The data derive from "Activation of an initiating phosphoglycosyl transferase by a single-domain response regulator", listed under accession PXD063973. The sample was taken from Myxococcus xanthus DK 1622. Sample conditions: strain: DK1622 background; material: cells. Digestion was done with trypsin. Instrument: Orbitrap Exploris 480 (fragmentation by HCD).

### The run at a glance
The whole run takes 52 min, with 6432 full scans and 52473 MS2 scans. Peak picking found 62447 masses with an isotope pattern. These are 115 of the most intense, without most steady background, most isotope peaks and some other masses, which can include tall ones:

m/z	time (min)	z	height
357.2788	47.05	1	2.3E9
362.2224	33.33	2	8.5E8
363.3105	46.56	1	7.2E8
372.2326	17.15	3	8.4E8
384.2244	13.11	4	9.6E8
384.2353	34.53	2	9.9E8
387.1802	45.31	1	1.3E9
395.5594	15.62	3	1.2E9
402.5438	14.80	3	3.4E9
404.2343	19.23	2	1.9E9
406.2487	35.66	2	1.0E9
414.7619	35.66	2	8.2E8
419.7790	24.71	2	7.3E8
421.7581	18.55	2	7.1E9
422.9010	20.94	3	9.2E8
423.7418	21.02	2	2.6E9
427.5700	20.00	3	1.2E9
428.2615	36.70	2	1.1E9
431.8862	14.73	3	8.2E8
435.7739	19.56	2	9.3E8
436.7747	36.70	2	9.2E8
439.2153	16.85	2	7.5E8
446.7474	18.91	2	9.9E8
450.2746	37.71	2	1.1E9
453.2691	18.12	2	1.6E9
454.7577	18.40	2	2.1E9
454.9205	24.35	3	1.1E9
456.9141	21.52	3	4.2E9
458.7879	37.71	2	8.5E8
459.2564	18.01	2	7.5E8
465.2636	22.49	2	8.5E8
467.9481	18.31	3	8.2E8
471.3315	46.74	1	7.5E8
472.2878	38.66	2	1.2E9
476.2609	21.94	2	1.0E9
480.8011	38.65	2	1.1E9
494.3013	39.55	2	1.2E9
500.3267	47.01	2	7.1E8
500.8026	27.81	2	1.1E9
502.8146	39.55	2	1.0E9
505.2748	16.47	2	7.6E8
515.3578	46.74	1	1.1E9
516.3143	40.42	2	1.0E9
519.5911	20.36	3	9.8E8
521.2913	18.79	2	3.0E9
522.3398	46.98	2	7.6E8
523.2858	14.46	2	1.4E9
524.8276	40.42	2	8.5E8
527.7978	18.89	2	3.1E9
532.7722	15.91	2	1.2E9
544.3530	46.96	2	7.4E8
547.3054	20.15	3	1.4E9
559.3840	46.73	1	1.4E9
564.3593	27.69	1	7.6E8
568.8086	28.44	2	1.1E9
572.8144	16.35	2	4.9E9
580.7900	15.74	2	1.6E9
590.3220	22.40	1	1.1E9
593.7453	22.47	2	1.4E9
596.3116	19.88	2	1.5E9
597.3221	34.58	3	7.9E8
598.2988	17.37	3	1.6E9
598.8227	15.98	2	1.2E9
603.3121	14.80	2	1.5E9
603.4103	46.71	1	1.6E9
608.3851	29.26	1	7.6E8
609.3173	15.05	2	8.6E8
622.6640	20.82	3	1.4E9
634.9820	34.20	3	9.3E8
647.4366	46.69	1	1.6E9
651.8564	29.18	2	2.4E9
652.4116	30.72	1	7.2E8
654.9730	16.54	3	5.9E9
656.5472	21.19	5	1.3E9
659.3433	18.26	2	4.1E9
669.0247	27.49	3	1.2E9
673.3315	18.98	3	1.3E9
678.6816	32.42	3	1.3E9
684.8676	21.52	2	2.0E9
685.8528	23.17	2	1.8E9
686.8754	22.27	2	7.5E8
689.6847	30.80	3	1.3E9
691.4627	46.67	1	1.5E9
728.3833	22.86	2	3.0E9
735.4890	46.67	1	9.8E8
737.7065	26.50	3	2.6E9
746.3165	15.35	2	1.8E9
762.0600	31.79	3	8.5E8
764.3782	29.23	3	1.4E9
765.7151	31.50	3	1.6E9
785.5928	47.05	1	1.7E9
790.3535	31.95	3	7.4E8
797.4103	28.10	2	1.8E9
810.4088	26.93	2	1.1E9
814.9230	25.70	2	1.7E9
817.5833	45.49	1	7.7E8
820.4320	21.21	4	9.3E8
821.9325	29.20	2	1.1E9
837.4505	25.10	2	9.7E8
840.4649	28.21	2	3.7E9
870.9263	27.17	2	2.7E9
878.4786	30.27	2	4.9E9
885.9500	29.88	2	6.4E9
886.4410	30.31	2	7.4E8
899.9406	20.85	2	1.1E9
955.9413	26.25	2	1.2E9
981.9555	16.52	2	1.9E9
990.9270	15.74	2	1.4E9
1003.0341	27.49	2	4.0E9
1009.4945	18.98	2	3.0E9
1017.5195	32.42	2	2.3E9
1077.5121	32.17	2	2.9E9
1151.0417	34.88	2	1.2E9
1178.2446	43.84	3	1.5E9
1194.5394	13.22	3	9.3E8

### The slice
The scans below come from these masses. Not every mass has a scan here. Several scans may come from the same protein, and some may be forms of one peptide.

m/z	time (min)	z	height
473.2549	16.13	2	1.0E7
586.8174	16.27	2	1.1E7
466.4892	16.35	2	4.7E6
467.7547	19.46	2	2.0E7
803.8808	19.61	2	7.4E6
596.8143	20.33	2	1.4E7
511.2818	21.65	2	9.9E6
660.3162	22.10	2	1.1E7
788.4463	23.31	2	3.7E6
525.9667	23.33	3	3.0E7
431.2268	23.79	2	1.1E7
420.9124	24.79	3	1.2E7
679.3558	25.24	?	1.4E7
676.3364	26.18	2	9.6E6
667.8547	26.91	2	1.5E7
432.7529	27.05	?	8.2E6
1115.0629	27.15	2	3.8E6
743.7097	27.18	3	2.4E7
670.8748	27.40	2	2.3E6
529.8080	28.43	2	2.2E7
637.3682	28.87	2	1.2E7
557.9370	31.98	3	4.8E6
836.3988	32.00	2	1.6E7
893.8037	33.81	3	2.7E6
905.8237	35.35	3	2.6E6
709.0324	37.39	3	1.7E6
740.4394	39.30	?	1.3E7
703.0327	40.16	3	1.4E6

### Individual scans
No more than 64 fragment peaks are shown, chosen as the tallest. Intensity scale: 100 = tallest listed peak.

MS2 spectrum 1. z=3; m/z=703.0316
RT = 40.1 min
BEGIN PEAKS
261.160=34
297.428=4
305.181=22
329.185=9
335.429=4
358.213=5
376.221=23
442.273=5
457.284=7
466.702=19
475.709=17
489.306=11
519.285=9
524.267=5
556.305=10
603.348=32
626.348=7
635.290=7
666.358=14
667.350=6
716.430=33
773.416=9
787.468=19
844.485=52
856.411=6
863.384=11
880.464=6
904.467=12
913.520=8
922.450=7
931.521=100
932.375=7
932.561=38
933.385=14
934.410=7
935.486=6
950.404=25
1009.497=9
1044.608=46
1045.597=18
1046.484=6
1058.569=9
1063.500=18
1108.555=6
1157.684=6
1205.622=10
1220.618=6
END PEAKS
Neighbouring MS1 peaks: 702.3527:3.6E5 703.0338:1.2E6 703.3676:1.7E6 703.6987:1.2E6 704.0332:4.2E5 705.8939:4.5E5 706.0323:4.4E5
ID: FLMDGAGGNSLLSGALNLATGK
Confidence in the match: 0.99
Peak labels:
261.160  b2
305.181  y3
358.213  y4-H2O
376.221  y4
489.306  y5
603.348  y6
635.290  b6
716.430  y7
787.468  y8
844.485  y9
863.384  b9
913.520  y10-H2O
931.521  y10
932.375  b10-H2O
933.385  b10-NH3
950.404  b10
1044.608  y11
1063.500  b11
1157.684  y12

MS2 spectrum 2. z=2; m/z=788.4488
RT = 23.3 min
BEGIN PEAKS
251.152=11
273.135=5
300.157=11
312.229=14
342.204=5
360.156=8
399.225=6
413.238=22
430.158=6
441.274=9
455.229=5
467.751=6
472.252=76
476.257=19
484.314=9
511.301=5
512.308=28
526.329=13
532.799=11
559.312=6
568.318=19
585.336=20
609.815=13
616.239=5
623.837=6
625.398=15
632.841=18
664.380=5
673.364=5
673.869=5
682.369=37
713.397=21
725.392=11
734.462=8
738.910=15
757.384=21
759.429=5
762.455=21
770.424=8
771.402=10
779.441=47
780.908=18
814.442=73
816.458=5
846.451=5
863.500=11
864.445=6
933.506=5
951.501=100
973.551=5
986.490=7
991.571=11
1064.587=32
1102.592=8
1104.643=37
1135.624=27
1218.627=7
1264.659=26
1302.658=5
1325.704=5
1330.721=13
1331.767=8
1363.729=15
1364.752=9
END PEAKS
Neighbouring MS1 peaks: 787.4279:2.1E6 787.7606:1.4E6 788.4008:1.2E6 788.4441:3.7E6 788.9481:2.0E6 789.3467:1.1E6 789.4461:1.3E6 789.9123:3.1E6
ID: VLVEALHTQIPEAR
Confidence in the match: 0.99
Peak labels:
251.152  internal-LH
300.157  internal-VEA
312.229  b3
342.204  internal-LVE
413.238  internal-LVEA
441.274  b4
455.229  y4-NH3
472.252  y4
476.257  y8²⁺
484.314  a5
512.308  b5
532.799  y9²⁺
559.312  y10-H2O²⁺
568.318  y10²⁺
585.336  y5
623.837  y11-H2O²⁺
625.398  b6
632.841  y11²⁺
673.364  y12-H2O²⁺
673.869  y12-NH3²⁺
682.369  y12²⁺
713.397  y6
734.462  a7
738.910  y13²⁺
762.455  b7
779.441  prec-H2O²⁺
814.442  y7
863.500  b8
933.506  y8-H2O
951.501  y8
973.551  b9-H2O
991.571  b9
1064.587  y9
1104.643  b10
1135.624  y10
1264.659  y11
1330.721  b12
1363.729  y12

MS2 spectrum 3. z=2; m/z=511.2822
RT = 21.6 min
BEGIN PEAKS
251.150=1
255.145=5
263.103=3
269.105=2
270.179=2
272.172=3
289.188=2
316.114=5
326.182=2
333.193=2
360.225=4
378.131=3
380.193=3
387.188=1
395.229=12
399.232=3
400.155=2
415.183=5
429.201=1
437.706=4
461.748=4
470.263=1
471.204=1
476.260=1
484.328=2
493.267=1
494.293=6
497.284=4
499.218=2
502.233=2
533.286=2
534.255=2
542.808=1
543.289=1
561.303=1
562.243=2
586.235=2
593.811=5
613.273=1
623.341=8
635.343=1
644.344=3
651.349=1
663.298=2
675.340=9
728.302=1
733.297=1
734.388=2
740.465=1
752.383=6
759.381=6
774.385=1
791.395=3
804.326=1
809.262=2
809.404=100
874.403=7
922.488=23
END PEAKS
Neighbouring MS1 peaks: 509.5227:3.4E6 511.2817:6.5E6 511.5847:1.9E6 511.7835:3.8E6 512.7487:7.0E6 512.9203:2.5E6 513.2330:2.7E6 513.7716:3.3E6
ID: VLGEEVFTK
Confidence in the match: 0.99
Peak labels:
270.179  b3
316.114  internal-GEE
395.229  y3
415.183  internal-GEEV
429.201  internal-LGEE
461.748  y8²⁺
494.293  y4
623.341  y5
752.383  y6
791.395  y7-H2O
809.404  y7
922.488  y8

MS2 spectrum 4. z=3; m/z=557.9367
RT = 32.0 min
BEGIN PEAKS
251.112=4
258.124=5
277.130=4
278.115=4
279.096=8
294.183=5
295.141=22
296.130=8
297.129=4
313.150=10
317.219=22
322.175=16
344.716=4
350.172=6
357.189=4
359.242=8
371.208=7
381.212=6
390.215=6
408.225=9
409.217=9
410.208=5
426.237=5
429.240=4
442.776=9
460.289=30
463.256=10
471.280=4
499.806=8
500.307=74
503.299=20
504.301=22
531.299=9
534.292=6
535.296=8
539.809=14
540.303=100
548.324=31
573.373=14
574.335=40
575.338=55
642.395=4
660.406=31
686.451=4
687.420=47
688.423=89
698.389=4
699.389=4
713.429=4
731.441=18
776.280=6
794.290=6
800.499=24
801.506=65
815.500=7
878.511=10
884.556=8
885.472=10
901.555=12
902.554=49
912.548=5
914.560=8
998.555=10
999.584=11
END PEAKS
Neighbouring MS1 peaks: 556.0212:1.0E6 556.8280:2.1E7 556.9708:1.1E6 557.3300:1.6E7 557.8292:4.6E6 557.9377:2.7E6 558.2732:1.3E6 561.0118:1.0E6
ID: GGADDGYSAFASLTAIR
Confidence in the match: 0.90
Peak labels:
359.242  y3
460.289  y4
573.373  y5
642.395  y6-H2O
660.406  y6
713.429  y7-H2O
731.441  y7
776.280  b9-H2O
794.290  b9
878.511  y8
Probable co-eluting peptide: NPTLLAWVAK (2+, m/z 556.83): b3 313.150, y3 317.219, b4 426.237, y4 503.299, y5 574.335, y6 687.420, y8 901.555

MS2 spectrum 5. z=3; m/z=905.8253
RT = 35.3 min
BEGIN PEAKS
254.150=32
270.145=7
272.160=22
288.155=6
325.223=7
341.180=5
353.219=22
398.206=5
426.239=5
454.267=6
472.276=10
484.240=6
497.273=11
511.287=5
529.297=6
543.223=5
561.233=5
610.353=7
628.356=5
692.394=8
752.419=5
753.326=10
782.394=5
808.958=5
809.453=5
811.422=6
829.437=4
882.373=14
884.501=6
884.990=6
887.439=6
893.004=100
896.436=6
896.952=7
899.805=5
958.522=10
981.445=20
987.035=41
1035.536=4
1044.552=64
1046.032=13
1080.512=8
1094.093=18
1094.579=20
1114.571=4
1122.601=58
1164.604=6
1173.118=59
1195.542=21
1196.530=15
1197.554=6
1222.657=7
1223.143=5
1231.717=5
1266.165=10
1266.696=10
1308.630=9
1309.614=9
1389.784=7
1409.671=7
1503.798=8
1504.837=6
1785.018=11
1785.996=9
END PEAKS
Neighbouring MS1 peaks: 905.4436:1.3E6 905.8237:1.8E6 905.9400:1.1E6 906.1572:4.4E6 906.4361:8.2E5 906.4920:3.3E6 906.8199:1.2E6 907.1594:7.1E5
ID: ALSVTGVDGMPALNSAGNVLRPFTTVK
Confidence in the match: 0.99
Peak labels:
254.150  b3-H2O
270.145  internal-SVT-H2O
272.160  b3
288.155  internal-SVT
353.219  b4-H2O
454.267  b5-H2O
472.276  b5
511.287  b6-H2O
529.297  b6
610.353  b7-H2O
692.394  y6
752.419  y14²⁺
782.394  b9-H2O
808.958  y15²⁺
809.453  y15²⁺ 13C
884.501  y17-NH3²⁺
893.004  y17²⁺
899.805  prec-H2O³⁺
958.522  y18²⁺
987.035  y19²⁺
1035.536  y20-H2O²⁺
1044.552  y20²⁺
1094.093  y21²⁺
1122.601  y22²⁺
1164.604  y23-NH3²⁺
1173.118  y23²⁺
1222.657  y24²⁺
1231.717  y11
1266.165  y25²⁺
1389.784  y13
1785.018  y17

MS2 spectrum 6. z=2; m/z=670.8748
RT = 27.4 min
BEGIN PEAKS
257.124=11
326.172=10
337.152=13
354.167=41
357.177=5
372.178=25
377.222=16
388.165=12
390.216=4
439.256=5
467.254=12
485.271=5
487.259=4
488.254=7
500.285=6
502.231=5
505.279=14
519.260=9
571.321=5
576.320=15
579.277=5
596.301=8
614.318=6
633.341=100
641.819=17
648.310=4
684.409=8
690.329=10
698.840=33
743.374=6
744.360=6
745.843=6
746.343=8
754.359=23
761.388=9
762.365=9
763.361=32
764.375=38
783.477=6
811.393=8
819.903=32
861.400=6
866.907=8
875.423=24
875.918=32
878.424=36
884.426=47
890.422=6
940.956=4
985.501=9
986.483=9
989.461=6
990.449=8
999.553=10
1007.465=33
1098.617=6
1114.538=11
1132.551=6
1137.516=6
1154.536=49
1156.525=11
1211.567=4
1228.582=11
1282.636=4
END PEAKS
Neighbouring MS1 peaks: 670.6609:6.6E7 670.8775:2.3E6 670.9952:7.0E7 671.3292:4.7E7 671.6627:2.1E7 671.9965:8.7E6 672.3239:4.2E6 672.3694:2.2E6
ID: IEVSEVLAPEVR
Confidence in the match: 0.90
Peak labels:
500.285  y4
571.321  y5
684.409  y6
783.477  y7
999.553  y9
1098.617  y10
Probable co-eluting peptide: EIELENKFENMGAQMVK (3+, m/z 670.66): b3 372.178, y3 377.222, y4 505.279, y5 576.320, y6 633.341, y8 878.424, y9 1007.465, b9 1132.551, y10 1154.536, y11 1282.636

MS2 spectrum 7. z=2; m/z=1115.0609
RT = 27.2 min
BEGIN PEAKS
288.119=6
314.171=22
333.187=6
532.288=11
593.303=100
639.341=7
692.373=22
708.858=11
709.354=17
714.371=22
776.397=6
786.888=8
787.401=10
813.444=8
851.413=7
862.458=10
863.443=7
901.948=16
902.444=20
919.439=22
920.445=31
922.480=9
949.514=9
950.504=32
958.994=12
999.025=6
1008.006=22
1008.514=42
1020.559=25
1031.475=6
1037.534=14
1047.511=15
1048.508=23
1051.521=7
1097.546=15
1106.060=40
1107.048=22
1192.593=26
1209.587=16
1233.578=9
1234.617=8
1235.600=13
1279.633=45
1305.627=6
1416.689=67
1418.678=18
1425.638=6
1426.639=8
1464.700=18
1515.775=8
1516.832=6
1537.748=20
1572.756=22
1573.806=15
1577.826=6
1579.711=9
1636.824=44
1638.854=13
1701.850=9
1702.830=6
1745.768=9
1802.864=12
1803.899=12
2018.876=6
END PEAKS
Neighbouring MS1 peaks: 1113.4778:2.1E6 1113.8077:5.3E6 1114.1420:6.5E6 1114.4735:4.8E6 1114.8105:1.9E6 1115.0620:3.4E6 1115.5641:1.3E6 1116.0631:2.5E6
ID: VDVLTEGVHSGDASGIVPSSFR
Confidence in the match: 0.99
Peak labels:
288.119  internal-TEG
314.171  b3
593.303  y5
639.341  b6-H2O
692.373  y6
708.858  y14²⁺
709.354  y14²⁺ 13C
714.371  b7
786.888  y16²⁺
813.444  b8
851.413  y17²⁺
901.948  y18²⁺
902.444  y18²⁺ 13C
949.514  y9
950.504  b9
999.025  y20-H2O²⁺
1008.006  y20²⁺
1008.514  y20²⁺ 13C
1020.559  y10
1037.534  b10
1106.060  prec-H2O²⁺
1192.593  y12
1209.587  b12
1279.633  y13
1416.689  y14
1515.775  y15
1537.748  b16
1572.756  y16
1636.824  b17
1701.850  y17
1802.864  y18
Probable co-eluting peptide: EGSSEDFEQHEGDLSLGGC(cam)AWQGSGWAQGTR (3+, m/z 1113.47): y3 333.187, y5 532.288, y9 919.439, y11 1233.578

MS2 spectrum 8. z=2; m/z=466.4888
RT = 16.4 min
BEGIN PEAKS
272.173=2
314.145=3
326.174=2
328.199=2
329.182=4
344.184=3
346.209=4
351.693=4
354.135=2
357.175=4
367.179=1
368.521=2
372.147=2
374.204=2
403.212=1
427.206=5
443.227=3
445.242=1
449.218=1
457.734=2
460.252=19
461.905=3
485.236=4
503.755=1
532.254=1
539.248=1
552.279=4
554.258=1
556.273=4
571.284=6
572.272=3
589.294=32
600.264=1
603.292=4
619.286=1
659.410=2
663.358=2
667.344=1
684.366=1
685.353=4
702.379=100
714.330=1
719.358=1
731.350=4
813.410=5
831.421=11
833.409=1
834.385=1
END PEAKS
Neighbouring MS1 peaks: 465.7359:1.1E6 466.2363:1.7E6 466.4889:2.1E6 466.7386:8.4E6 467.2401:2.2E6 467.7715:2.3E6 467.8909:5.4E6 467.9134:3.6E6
ID: none found
A peptide near this m/z would explain some peaks: SLQAEMPR (2+, m/z 466.24): y2 272.173, b3 329.182, y3 403.212, y4 532.254, y5 603.292, y6 731.350

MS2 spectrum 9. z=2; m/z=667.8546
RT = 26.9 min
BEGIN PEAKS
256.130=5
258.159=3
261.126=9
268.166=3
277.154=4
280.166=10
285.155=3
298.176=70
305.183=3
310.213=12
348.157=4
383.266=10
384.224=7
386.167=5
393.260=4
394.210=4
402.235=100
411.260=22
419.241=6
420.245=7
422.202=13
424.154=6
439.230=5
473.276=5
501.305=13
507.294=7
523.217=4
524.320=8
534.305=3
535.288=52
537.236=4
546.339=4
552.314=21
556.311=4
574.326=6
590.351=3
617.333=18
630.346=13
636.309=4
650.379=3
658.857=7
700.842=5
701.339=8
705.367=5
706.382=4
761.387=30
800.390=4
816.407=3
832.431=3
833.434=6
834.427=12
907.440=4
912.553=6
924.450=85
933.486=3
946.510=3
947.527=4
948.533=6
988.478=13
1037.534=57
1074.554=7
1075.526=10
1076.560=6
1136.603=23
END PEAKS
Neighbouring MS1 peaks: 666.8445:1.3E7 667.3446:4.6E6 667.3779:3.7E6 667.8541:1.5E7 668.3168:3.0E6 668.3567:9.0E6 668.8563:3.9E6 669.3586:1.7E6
ID: TPVIYMEVPGTK
Confidence in the match: 0.99
Peak labels:
256.130  internal-PGT
277.154  internal-IY
280.166  b3-H2O
298.176  b3
305.183  y3
310.213  internal-PVI
383.266  a4
384.224  y4-H2O
402.235  y4
411.260  b4
424.154  internal-YME
473.276  internal-PVIY
501.305  y5
537.236  internal-IYME
556.311  b5-H2O
574.326  b5
617.333  y11²⁺
630.346  y6
658.857  prec-H2O²⁺
705.367  b6
761.387  y7
924.450  y8
1037.534  y9
1136.603  y10

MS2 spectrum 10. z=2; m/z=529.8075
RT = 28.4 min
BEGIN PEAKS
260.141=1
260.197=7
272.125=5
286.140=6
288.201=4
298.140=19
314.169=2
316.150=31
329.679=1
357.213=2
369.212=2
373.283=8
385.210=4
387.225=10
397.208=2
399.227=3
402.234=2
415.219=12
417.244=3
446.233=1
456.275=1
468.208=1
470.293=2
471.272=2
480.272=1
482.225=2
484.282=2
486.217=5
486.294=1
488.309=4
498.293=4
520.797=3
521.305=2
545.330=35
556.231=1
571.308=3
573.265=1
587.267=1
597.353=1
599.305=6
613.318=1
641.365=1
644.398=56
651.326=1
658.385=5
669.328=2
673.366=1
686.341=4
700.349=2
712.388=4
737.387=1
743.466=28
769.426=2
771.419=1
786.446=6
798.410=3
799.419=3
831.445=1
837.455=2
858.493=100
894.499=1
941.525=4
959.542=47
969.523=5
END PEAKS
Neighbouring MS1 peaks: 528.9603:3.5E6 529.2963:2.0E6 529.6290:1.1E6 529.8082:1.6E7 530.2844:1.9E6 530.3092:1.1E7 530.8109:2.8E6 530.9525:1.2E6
ID: VTDVVGDLLK
Confidence in the match: 0.99
Peak labels:
260.197  y2
272.125  internal-VGD
286.140  internal-GDL
298.140  b3-H2O
314.169  internal-DVV
316.150  b3
373.283  y3
385.210  internal-VGDL
387.225  a4
397.208  b4-H2O
399.227  internal-GDLL
415.219  b4
470.293  y4-H2O
480.272  y9²⁺
488.309  y4
545.330  y5
571.308  b6
644.398  y6
686.341  b7
743.466  y7
799.419  b8
858.493  y8
894.499  b9-H2O
941.525  y9-H2O
959.542  y9
Probable co-eluting peptide: GKTGDNLLQQLELR (3+, m/z 528.96): y2 288.201, y3 417.244, b6 573.265, y5 658.385, y6 786.446

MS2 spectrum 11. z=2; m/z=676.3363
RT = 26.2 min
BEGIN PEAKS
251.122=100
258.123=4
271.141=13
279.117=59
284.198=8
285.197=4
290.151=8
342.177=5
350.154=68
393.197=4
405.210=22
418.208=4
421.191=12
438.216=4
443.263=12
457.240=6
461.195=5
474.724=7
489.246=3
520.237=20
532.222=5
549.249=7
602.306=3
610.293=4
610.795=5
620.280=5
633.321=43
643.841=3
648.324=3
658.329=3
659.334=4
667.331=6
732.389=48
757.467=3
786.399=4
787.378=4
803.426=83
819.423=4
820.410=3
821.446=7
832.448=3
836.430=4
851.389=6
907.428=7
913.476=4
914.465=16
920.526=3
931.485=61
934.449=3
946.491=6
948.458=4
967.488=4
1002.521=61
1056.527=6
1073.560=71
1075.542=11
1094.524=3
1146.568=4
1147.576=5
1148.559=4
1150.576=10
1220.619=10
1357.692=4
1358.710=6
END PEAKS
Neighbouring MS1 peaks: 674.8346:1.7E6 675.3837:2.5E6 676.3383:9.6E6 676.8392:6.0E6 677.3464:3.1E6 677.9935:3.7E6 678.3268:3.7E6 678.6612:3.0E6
ID: MFAAQAVLDTER
Confidence in the match: 0.99
Peak labels:
251.122  a2
271.141  internal-AAQ
279.117  b2
284.198  internal-AVL
290.151  internal-FAA
342.177  internal-AAQA
350.154  b3
393.197  a4
405.210  y3
418.208  internal-FAAQ
421.191  b4
457.240  y8-H2O²⁺
520.237  y4
532.222  b5-NH3
549.249  b5
602.306  y11-NH3²⁺
620.280  b6
633.321  y5
667.331  prec-H2O²⁺
732.389  y6
786.399  y7-NH3
803.426  y7
913.476  y8-H2O
914.465  y8-NH3
931.485  y8
1002.521  y9
1056.527  y10-NH3
1073.560  y10
1220.619  y11

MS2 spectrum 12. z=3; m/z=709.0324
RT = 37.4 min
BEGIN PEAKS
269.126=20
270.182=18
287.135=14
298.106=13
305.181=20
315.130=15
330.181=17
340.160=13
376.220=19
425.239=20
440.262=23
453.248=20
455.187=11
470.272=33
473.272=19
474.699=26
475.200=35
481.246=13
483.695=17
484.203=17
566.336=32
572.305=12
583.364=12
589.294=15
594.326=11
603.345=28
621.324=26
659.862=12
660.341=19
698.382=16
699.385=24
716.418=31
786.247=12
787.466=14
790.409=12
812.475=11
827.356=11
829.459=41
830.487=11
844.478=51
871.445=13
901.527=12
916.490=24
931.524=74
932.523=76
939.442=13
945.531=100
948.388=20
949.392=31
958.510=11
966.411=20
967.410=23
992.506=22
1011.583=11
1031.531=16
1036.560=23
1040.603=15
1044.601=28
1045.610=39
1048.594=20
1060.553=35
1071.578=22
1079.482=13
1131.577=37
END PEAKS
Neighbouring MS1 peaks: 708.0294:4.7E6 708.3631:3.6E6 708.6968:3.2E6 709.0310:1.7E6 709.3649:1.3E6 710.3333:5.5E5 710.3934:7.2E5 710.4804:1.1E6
ID: FLM(ox)DGAGGNSLLSGALNLATGK isolated at M+2
Confidence in the match: 0.90
Peak labels:
305.181  y3
376.220  y4
603.345  y6
699.385  y15-H2O²⁺
716.418  y7
787.466  y8
844.478  y9
931.524  y10
932.523  y10 13C
948.388  b10-H2O
949.392  b10-H2O 13C
966.411  b10
967.410  b10 13C
1044.601  y11
1045.610  y11 13C
1079.482  b11

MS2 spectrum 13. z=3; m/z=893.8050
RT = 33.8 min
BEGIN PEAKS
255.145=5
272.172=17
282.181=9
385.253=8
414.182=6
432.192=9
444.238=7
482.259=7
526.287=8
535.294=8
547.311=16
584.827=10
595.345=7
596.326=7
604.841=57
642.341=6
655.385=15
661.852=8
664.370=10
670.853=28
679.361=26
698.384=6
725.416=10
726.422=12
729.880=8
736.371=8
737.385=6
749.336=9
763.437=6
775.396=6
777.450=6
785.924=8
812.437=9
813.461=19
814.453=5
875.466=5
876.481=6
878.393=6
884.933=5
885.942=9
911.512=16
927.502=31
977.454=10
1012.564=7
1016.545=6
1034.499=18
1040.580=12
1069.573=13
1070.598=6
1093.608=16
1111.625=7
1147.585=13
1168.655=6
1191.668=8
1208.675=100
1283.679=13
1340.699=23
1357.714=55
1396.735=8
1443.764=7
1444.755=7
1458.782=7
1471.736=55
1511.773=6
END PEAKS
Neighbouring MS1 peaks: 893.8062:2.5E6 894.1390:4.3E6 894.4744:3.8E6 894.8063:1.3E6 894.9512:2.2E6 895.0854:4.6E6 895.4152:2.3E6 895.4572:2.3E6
ID: TWRPALSVTGVDGMPALNSAGNVLRP
Confidence in the match: 0.99
Peak labels:
255.145  y2-NH3
272.172  y2
282.181  internal-PAL
385.253  y3
444.238  b3
526.287  b10-H2O²⁺
535.294  b10²⁺
547.311  y11-H2O²⁺
584.827  b11²⁺
596.326  y12-NH3²⁺
604.841  y12²⁺
642.341  b12²⁺
655.385  y6
661.852  b13-H2O²⁺
670.853  b13²⁺
725.416  b6
726.422  y7
736.371  b14²⁺
812.437  b7
813.461  y8
911.512  b8
927.502  y9
1012.564  b9
1040.580  y10
1069.573  b10
1093.608  y11-H2O
1111.625  y11
1168.655  b11
1208.675  y12
1283.679  b12
1340.699  b13
1396.735  y14
1471.736  b14
1511.773  y15

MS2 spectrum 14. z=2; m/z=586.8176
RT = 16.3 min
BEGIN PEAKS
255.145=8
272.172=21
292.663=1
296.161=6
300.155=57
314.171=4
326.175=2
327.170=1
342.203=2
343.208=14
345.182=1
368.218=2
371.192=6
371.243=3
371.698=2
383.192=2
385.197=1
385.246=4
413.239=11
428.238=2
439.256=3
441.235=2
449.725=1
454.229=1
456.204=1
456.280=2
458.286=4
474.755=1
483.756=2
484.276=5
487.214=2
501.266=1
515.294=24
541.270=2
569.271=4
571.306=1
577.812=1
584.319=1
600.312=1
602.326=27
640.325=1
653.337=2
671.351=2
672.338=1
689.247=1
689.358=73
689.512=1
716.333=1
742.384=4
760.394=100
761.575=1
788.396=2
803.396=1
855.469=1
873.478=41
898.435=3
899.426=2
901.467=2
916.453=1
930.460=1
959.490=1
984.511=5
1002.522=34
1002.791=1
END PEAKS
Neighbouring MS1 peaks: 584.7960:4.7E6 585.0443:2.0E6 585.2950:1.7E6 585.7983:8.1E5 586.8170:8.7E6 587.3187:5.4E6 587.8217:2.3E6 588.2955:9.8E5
ID: AVEIASSGSVPR
Confidence in the match: 0.99
Peak labels:
255.145  y2-NH3
272.172  y2
292.663  y6-H2O²⁺
296.161  internal-EIA-H2O
300.155  b3
314.171  internal-EIA
342.203  internal-VEI
345.182  y7²⁺
371.243  y3
371.698  y8-H2O²⁺
385.246  a4
413.239  b4
428.238  y9-H2O²⁺
456.280  a5
484.276  b5
515.294  y5
571.306  b6
577.812  prec-H2O²⁺
584.319  y6-H2O
602.326  y6
640.325  b7-H2O
671.351  y7-H2O
689.358  y7
742.384  y8-H2O
760.394  y8
855.469  y9-H2O
873.478  y9
901.467  b10
984.511  y10-H2O
1002.522  y10

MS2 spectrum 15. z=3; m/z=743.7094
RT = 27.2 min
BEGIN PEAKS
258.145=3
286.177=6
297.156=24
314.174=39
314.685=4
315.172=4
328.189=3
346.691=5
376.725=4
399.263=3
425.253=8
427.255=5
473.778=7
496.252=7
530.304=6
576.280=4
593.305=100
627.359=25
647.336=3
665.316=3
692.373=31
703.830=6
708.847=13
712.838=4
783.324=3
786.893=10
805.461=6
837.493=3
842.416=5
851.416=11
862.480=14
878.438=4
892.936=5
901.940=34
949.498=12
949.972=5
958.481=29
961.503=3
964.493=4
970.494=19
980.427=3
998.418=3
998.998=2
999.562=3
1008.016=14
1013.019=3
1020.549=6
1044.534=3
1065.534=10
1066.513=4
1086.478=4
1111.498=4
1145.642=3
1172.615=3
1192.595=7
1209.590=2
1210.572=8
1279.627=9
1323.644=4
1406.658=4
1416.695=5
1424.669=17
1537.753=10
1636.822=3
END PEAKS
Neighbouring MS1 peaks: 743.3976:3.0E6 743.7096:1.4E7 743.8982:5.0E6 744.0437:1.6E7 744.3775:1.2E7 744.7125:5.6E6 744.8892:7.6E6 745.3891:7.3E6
The same neutral mass as scan 7, at another charge and at about the same time. The peaks in common include scan 7's y12, y13, y14, y14²⁺, y16²⁺, y17²⁺, y18²⁺ and y20²⁺.
ID: VDVLTEGVHSGDASGIVPSSFR
Confidence in the match: 0.99
Peak labels:
258.145  internal-SGI
286.177  a3
297.156  y5²⁺
314.174  b3
328.189  internal-DVL
346.691  y6²⁺
399.263  a4
427.255  b4
496.252  y4
576.280  y5-NH3
593.305  y5
692.373  y6
703.830  b15-H2O²⁺
708.847  y14²⁺
712.838  b15²⁺
786.893  y16²⁺
805.461  y7
842.416  y17-H2O²⁺
851.416  y17²⁺
862.480  y8
892.936  y18-H2O²⁺
901.940  y18²⁺
949.972  y19-NH3²⁺
958.481  y19²⁺
1008.016  y20²⁺
1020.549  y10
1065.534  y21²⁺
1192.595  y12
1279.627  y13
1406.658  b15-H2O
1416.695  y14
1424.669  b15
1537.753  b16
1636.822  b17
Probable co-eluting peptide: VGSVGVRPPPPPFDGASHAGGPPPLPGALGGR (4+, m/z 743.40): y6 530.304, y7 627.359, y9 837.493, y13 1145.642

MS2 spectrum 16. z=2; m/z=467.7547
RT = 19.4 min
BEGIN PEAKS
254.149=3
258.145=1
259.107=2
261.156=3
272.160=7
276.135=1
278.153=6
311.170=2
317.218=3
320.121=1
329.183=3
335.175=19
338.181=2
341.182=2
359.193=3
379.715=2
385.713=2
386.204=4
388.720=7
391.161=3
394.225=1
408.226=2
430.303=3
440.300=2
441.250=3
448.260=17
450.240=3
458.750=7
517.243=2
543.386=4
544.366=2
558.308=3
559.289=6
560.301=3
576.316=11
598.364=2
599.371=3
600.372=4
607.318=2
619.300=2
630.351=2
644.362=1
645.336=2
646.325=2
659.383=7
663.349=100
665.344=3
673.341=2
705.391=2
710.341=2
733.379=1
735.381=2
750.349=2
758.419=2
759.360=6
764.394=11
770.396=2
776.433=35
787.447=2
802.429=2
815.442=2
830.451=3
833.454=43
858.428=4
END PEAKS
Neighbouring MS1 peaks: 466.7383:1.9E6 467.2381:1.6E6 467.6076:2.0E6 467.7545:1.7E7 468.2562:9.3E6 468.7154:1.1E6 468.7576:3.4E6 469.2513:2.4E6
ID: TGLSQLGMK
Confidence in the match: 0.99
Peak labels:
254.149  b3-H2O
258.145  internal-GLS
272.160  b3
278.153  y2
311.170  internal-LSQ-H2O
329.183  internal-LSQ
335.175  y3
341.182  b4-H2O
359.193  b4
379.715  y7-H2O²⁺
386.204  internal-GLSQ
388.720  y7²⁺
408.226  y8-H2O²⁺
448.260  y4
458.750  prec-H2O²⁺
559.289  y5-NH3
576.316  y5
645.336  y6-H2O
646.325  y6-NH3
663.349  y6
758.419  y7-H2O
776.433  y7
815.442  y8-H2O
833.454  y8

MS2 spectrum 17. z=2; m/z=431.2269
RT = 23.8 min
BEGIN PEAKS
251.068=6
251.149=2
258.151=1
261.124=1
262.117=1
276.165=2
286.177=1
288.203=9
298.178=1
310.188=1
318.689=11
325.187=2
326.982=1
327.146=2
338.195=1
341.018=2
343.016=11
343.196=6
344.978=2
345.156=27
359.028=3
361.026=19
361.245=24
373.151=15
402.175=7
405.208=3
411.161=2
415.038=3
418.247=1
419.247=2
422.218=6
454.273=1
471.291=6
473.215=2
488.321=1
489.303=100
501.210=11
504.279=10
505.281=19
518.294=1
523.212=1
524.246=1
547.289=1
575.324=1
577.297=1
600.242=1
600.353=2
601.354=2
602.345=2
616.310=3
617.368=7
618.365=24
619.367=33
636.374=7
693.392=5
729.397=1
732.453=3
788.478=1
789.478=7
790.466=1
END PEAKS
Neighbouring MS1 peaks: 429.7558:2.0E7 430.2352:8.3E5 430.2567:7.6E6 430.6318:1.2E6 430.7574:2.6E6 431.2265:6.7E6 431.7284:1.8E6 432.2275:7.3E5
ID: not identified

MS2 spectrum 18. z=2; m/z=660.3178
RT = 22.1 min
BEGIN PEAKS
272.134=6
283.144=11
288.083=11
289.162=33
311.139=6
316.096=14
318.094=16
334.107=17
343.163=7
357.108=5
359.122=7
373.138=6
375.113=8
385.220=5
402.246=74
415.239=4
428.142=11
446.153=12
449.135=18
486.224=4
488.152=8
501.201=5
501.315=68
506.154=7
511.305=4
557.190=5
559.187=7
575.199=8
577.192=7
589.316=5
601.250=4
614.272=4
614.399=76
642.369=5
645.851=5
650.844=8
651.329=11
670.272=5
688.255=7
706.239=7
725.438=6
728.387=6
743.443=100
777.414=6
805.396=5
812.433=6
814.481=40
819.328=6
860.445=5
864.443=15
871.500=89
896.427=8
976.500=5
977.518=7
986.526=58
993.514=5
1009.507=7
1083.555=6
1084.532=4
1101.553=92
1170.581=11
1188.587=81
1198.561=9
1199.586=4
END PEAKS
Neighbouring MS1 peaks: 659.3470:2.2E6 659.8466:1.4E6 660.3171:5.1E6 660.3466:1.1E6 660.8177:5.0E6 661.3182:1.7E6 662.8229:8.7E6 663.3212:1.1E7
ID: MSDDGAELVLNR
Confidence in the match: 0.99
Peak labels:
272.134  y2-NH3
288.083  internal-DDG
289.162  y2
316.096  b3-H2O
318.094  internal-SDD
334.107  b3
359.122  internal-DDGA
373.138  internal-DGAE
375.113  internal-SDDG
385.220  y3-NH3
402.246  y3
449.135  b4
501.315  y4
506.154  b5
559.187  b6-H2O
577.192  b6
614.399  y5
706.239  b7
725.438  y6-H2O
743.443  y6
814.481  y7
871.500  y8
986.526  y9
1084.532  y10-NH3
1101.553  y10
1170.581  y11-H2O
1188.587  y11

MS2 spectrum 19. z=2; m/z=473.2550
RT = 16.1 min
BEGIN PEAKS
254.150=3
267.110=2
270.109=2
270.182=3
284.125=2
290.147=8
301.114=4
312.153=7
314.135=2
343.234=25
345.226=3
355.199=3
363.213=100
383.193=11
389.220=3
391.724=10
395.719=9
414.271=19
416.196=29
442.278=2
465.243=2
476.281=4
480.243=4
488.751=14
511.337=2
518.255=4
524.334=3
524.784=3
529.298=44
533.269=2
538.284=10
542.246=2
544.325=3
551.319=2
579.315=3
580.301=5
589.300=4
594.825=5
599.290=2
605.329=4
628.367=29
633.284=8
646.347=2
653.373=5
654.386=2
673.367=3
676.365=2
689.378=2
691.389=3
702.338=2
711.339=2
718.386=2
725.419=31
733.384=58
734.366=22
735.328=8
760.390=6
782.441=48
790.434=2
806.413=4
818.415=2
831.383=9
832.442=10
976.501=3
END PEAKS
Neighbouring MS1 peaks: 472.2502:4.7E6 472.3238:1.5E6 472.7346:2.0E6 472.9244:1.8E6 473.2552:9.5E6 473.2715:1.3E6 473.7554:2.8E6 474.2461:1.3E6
ID: YGPVDAPVK
Confidence in the match: 0.99
Peak labels:
254.150  internal-GPV
284.125  internal-DAP
290.147  a3
312.153  internal-PVD
343.234  y3
363.213  y7²⁺
383.193  internal-PVDA
391.724  y8²⁺
414.271  y4
480.243  internal-PVDAP
529.298  y5
579.315  internal-PVDAPV
628.367  y6
725.419  y7
782.441  y8

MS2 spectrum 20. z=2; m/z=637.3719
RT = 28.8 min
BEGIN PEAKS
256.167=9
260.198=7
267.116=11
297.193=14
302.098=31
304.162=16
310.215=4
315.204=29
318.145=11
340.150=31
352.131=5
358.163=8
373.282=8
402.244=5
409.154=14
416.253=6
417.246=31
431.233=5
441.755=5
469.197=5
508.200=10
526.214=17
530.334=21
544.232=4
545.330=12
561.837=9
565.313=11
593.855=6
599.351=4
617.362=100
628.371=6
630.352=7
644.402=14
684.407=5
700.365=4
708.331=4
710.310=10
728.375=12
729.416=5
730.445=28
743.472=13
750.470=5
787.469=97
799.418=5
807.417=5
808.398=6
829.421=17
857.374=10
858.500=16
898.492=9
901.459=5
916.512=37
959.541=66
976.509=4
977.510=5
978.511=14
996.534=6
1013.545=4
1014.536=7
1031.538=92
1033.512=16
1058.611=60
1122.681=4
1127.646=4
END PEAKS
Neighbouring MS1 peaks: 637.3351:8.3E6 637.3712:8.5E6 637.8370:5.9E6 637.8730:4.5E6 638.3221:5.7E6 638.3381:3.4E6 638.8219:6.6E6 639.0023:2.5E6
Compared with scan 10, the neutral mass is about 215.13 Da heavier. Recurring here: that scan's y2, y3, y5, y6, y7, y8 and y9. Moved by the same mass: that scan's b4 to 630.352 (b6 here), b7 to 901.459 (b9 here), b8 to 1014.536 (b10 here).
ID: SKVTDVVGDLLK
Confidence in the match: 0.99
Peak labels:
256.167  internal-VVG
260.198  y2
297.193  b3-H2O
315.204  b3
373.282  y3
416.253  b4
545.330  y5
593.855  y11²⁺
628.371  prec-H2O²⁺
630.352  b6
644.402  y6
729.416  b7
743.472  y7
858.500  y8
901.459  b9
959.541  y9
996.534  b10-H2O
1014.536  b10
1058.611  y10
1127.646  b11

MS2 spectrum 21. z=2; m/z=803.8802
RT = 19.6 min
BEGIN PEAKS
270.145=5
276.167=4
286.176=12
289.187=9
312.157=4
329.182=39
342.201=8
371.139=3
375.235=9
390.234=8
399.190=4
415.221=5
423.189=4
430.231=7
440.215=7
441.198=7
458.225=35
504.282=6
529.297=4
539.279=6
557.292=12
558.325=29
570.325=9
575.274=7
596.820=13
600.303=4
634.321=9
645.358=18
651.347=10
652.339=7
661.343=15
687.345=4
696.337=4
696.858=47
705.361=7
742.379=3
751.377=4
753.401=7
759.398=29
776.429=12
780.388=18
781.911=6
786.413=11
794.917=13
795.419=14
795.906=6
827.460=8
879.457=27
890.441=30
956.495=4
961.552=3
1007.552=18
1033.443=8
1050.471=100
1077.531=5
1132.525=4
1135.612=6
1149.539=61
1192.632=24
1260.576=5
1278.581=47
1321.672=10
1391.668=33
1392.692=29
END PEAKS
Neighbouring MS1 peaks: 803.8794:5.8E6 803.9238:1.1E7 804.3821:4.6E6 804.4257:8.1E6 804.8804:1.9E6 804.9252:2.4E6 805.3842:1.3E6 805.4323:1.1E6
ID: SQLEVC(cam)MNSPATAAK
Confidence in the match: 0.99
Peak labels:
270.145  internal-PAT
289.187  y3
312.157  b3-NH3
329.182  b3
342.201  internal-LEV
390.234  y4
430.231  a4
440.215  b4-H2O
441.198  b4-NH3
458.225  b4
529.297  a5
539.279  b5-H2O
557.292  b5
558.325  y6
575.274  y11²⁺
645.358  y7
696.337  y13²⁺
742.379  y8-NH3
759.398  y8
890.441  y9
1033.443  y10-NH3
1050.471  y10
1149.539  y11
1260.576  y12-H2O
1278.581  y12
1391.668  y13
Probable co-eluting peptide: TLAEGQKVEFEVTR (2+, m/z 803.92): y2 276.167, b3 286.176, y3 375.235, b4 415.221, b6 600.303, y5 651.347, y6 780.388, b8 827.460, y7 879.457, y8 1007.552, y9 1135.612, y10 1192.632, y11 1321.672

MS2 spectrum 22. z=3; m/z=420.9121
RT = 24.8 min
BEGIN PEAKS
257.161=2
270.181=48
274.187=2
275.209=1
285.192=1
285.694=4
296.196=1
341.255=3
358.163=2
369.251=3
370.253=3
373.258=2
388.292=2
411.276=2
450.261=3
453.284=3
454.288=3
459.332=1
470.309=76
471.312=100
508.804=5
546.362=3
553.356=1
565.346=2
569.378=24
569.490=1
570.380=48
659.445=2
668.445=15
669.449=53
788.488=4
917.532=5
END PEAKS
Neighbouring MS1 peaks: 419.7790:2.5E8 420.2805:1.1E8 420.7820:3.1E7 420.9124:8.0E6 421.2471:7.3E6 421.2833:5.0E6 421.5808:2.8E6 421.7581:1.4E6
ID: MLVEELSALKK
Confidence in the match: 0.90
Peak labels:
275.209  y2
388.292  y3
450.261  y8-H2O²⁺
459.332  y4
508.804  y9²⁺
546.362  y5
565.346  y10²⁺
659.445  y6
788.488  y7
917.532  y8
Probable co-eluting peptide: GLVVPVVR (2+, m/z 419.78): b3 270.181, y2 274.187, b4 369.251, y3 373.258, y4 470.309, y5 569.378, y6 668.445

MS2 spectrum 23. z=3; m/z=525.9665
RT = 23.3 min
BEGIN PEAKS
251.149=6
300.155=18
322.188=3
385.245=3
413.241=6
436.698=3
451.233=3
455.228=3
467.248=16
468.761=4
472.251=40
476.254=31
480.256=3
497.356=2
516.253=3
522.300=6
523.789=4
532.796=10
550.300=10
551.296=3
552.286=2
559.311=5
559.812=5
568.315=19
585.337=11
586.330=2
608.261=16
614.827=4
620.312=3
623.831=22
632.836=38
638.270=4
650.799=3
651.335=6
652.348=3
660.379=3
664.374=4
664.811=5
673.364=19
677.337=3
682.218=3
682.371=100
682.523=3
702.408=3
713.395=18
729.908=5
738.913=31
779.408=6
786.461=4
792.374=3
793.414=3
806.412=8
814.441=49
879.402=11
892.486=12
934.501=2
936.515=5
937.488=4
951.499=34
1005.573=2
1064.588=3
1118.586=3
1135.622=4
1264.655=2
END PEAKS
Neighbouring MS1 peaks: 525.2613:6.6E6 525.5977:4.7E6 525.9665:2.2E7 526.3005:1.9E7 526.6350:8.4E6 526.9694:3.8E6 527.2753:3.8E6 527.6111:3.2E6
The same neutral mass as scan 2, in a different charge state and at about the same time. Shared peaks include that scan's y9, y9²⁺, y10, y10²⁺, y11, y11²⁺, y12²⁺ and y13²⁺.
ID: VLVEALHTQIPEAR
Confidence in the match: 0.99
Peak labels:
251.149  internal-LH
300.155  internal-VEA
322.188  internal-ALH
413.241  internal-LVEA
451.233  internal-EALH
455.228  y4-NH3
467.248  y8-H2O²⁺
472.251  y4
476.254  y8²⁺
480.256  internal-LHTQ
523.789  y9-H2O²⁺
532.796  y9²⁺
559.311  y10-H2O²⁺
559.812  y10-H2O²⁺ 13C
568.315  y10²⁺
585.337  y5
623.831  y11-H2O²⁺
632.836  y11²⁺
673.364  y12-H2O²⁺
682.371  y12²⁺
713.395  y6
729.908  y13-H2O²⁺
738.913  y13²⁺
814.441  y7
951.499  y8
1064.588  y9
1118.586  y10-NH3
1135.622  y10
1264.655  y11

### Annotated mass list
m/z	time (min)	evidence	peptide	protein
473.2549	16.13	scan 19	YGPVDAPVK	Vitamin K epoxide reductase family/thioredoxin domain protein (Q1CYQ9)
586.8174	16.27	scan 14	AVEIASSGSVPR	Vitamin K epoxide reductase family/thioredoxin domain protein (Q1CYQ9)
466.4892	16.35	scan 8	no label	-
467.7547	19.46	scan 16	TGLSQLGMK	Uncharacterized protein (Q1D3Q3)
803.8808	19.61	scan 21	SQLEVC(cam)MNSPATAAK	Vitamin K epoxide reductase family/thioredoxin domain protein (Q1CYQ9)
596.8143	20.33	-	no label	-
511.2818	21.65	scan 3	VLGEEVFTK	Peptidase, M20 (Glutamate carboxypeptidase) family (Q1DEW1)
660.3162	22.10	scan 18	MSDDGAELVLNR	Peptidase, M20 (Glutamate carboxypeptidase) family (Q1DEW1)
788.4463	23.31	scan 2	VLVEALHTQIPEAR	Peptidase, M20 (Glutamate carboxypeptidase) family (Q1DEW1)
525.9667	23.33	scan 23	VLVEALHTQIPEAR	Peptidase, M20 (Glutamate carboxypeptidase) family (Q1DEW1)
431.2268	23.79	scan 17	no label	-
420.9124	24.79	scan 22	MLVEELSALKK	Vitamin K epoxide reductase family/thioredoxin domain protein (Q1CYQ9)
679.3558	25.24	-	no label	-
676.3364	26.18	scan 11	MFAAQAVLDTER	Vitamin K epoxide reductase family/thioredoxin domain protein (Q1CYQ9)
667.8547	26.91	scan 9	TPVIYMEVPGTK	Peptidase, M20 (Glutamate carboxypeptidase) family (Q1DEW1)
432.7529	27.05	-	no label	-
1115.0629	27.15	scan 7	VDVLTEGVHSGDASGIVPSSFR	Peptidase, M20 (Glutamate carboxypeptidase) family (Q1DEW1)
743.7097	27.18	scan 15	VDVLTEGVHSGDASGIVPSSFR	Peptidase, M20 (Glutamate carboxypeptidase) family (Q1DEW1)
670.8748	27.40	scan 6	IEVSEVLAPEVR	Lipoprotein LpqB beta-propeller domain-containing protein (Q1CWV1)
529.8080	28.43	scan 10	VTDVVGDLLK	Uncharacterized protein (Q1D3Q3)
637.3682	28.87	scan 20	SKVTDVVGDLLK	Uncharacterized protein (Q1D3Q3)
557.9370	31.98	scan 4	GGADDGYSAFASLTAIR	Peptidase, M20 (Glutamate carboxypeptidase) family (Q1DEW1)
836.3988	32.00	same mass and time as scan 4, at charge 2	GGADDGYSAFASLTAIR	Peptidase, M20 (Glutamate carboxypeptidase) family (Q1DEW1)
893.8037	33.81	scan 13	TWRPALSVTGVDGMPALNSAGNVLRP	Peptidase, M20 (Glutamate carboxypeptidase) family (Q1DEW1)
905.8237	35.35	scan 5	ALSVTGVDGMPALNSAGNVLRPFTTVK	Peptidase, M20 (Glutamate carboxypeptidase) family (Q1DEW1)
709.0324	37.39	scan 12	FLM(ox)DGAGGNSLLSGALNLATGK isolated at M+2	Uncharacterized protein (Q1D3Q3)
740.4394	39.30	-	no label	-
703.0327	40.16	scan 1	FLMDGAGGNSLLSGALNLATGK	Uncharacterized protein (Q1D3Q3)

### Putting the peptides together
- Scans 1, 10, 12, 16 and 20: 4 peptides of Uncharacterized protein (MXAN_4552, Q1D3Q3). These scans cover residues 71-104 and 109-117 of its 133 residues.
- Scans 2, 3, 4, 5, 7, 9, 13, 15, 18 and 23: 8 peptides of Peptidase, M20 (Glutamate carboxypeptidase) family (MXAN_0543, Q1DEW1). These scans cover residues 132-143, 183-199, 272-293, 310-323, 333-341 and 351-393 of its 526 residues.
- Scans 11, 14, 19, 21 and 22: 5 peptides of Vitamin K epoxide reductase family/thioredoxin domain protein (MXAN_6339, Q1CYQ9). These scans cover residues 259-267, 281-291 and 349-387 of its 461 residues.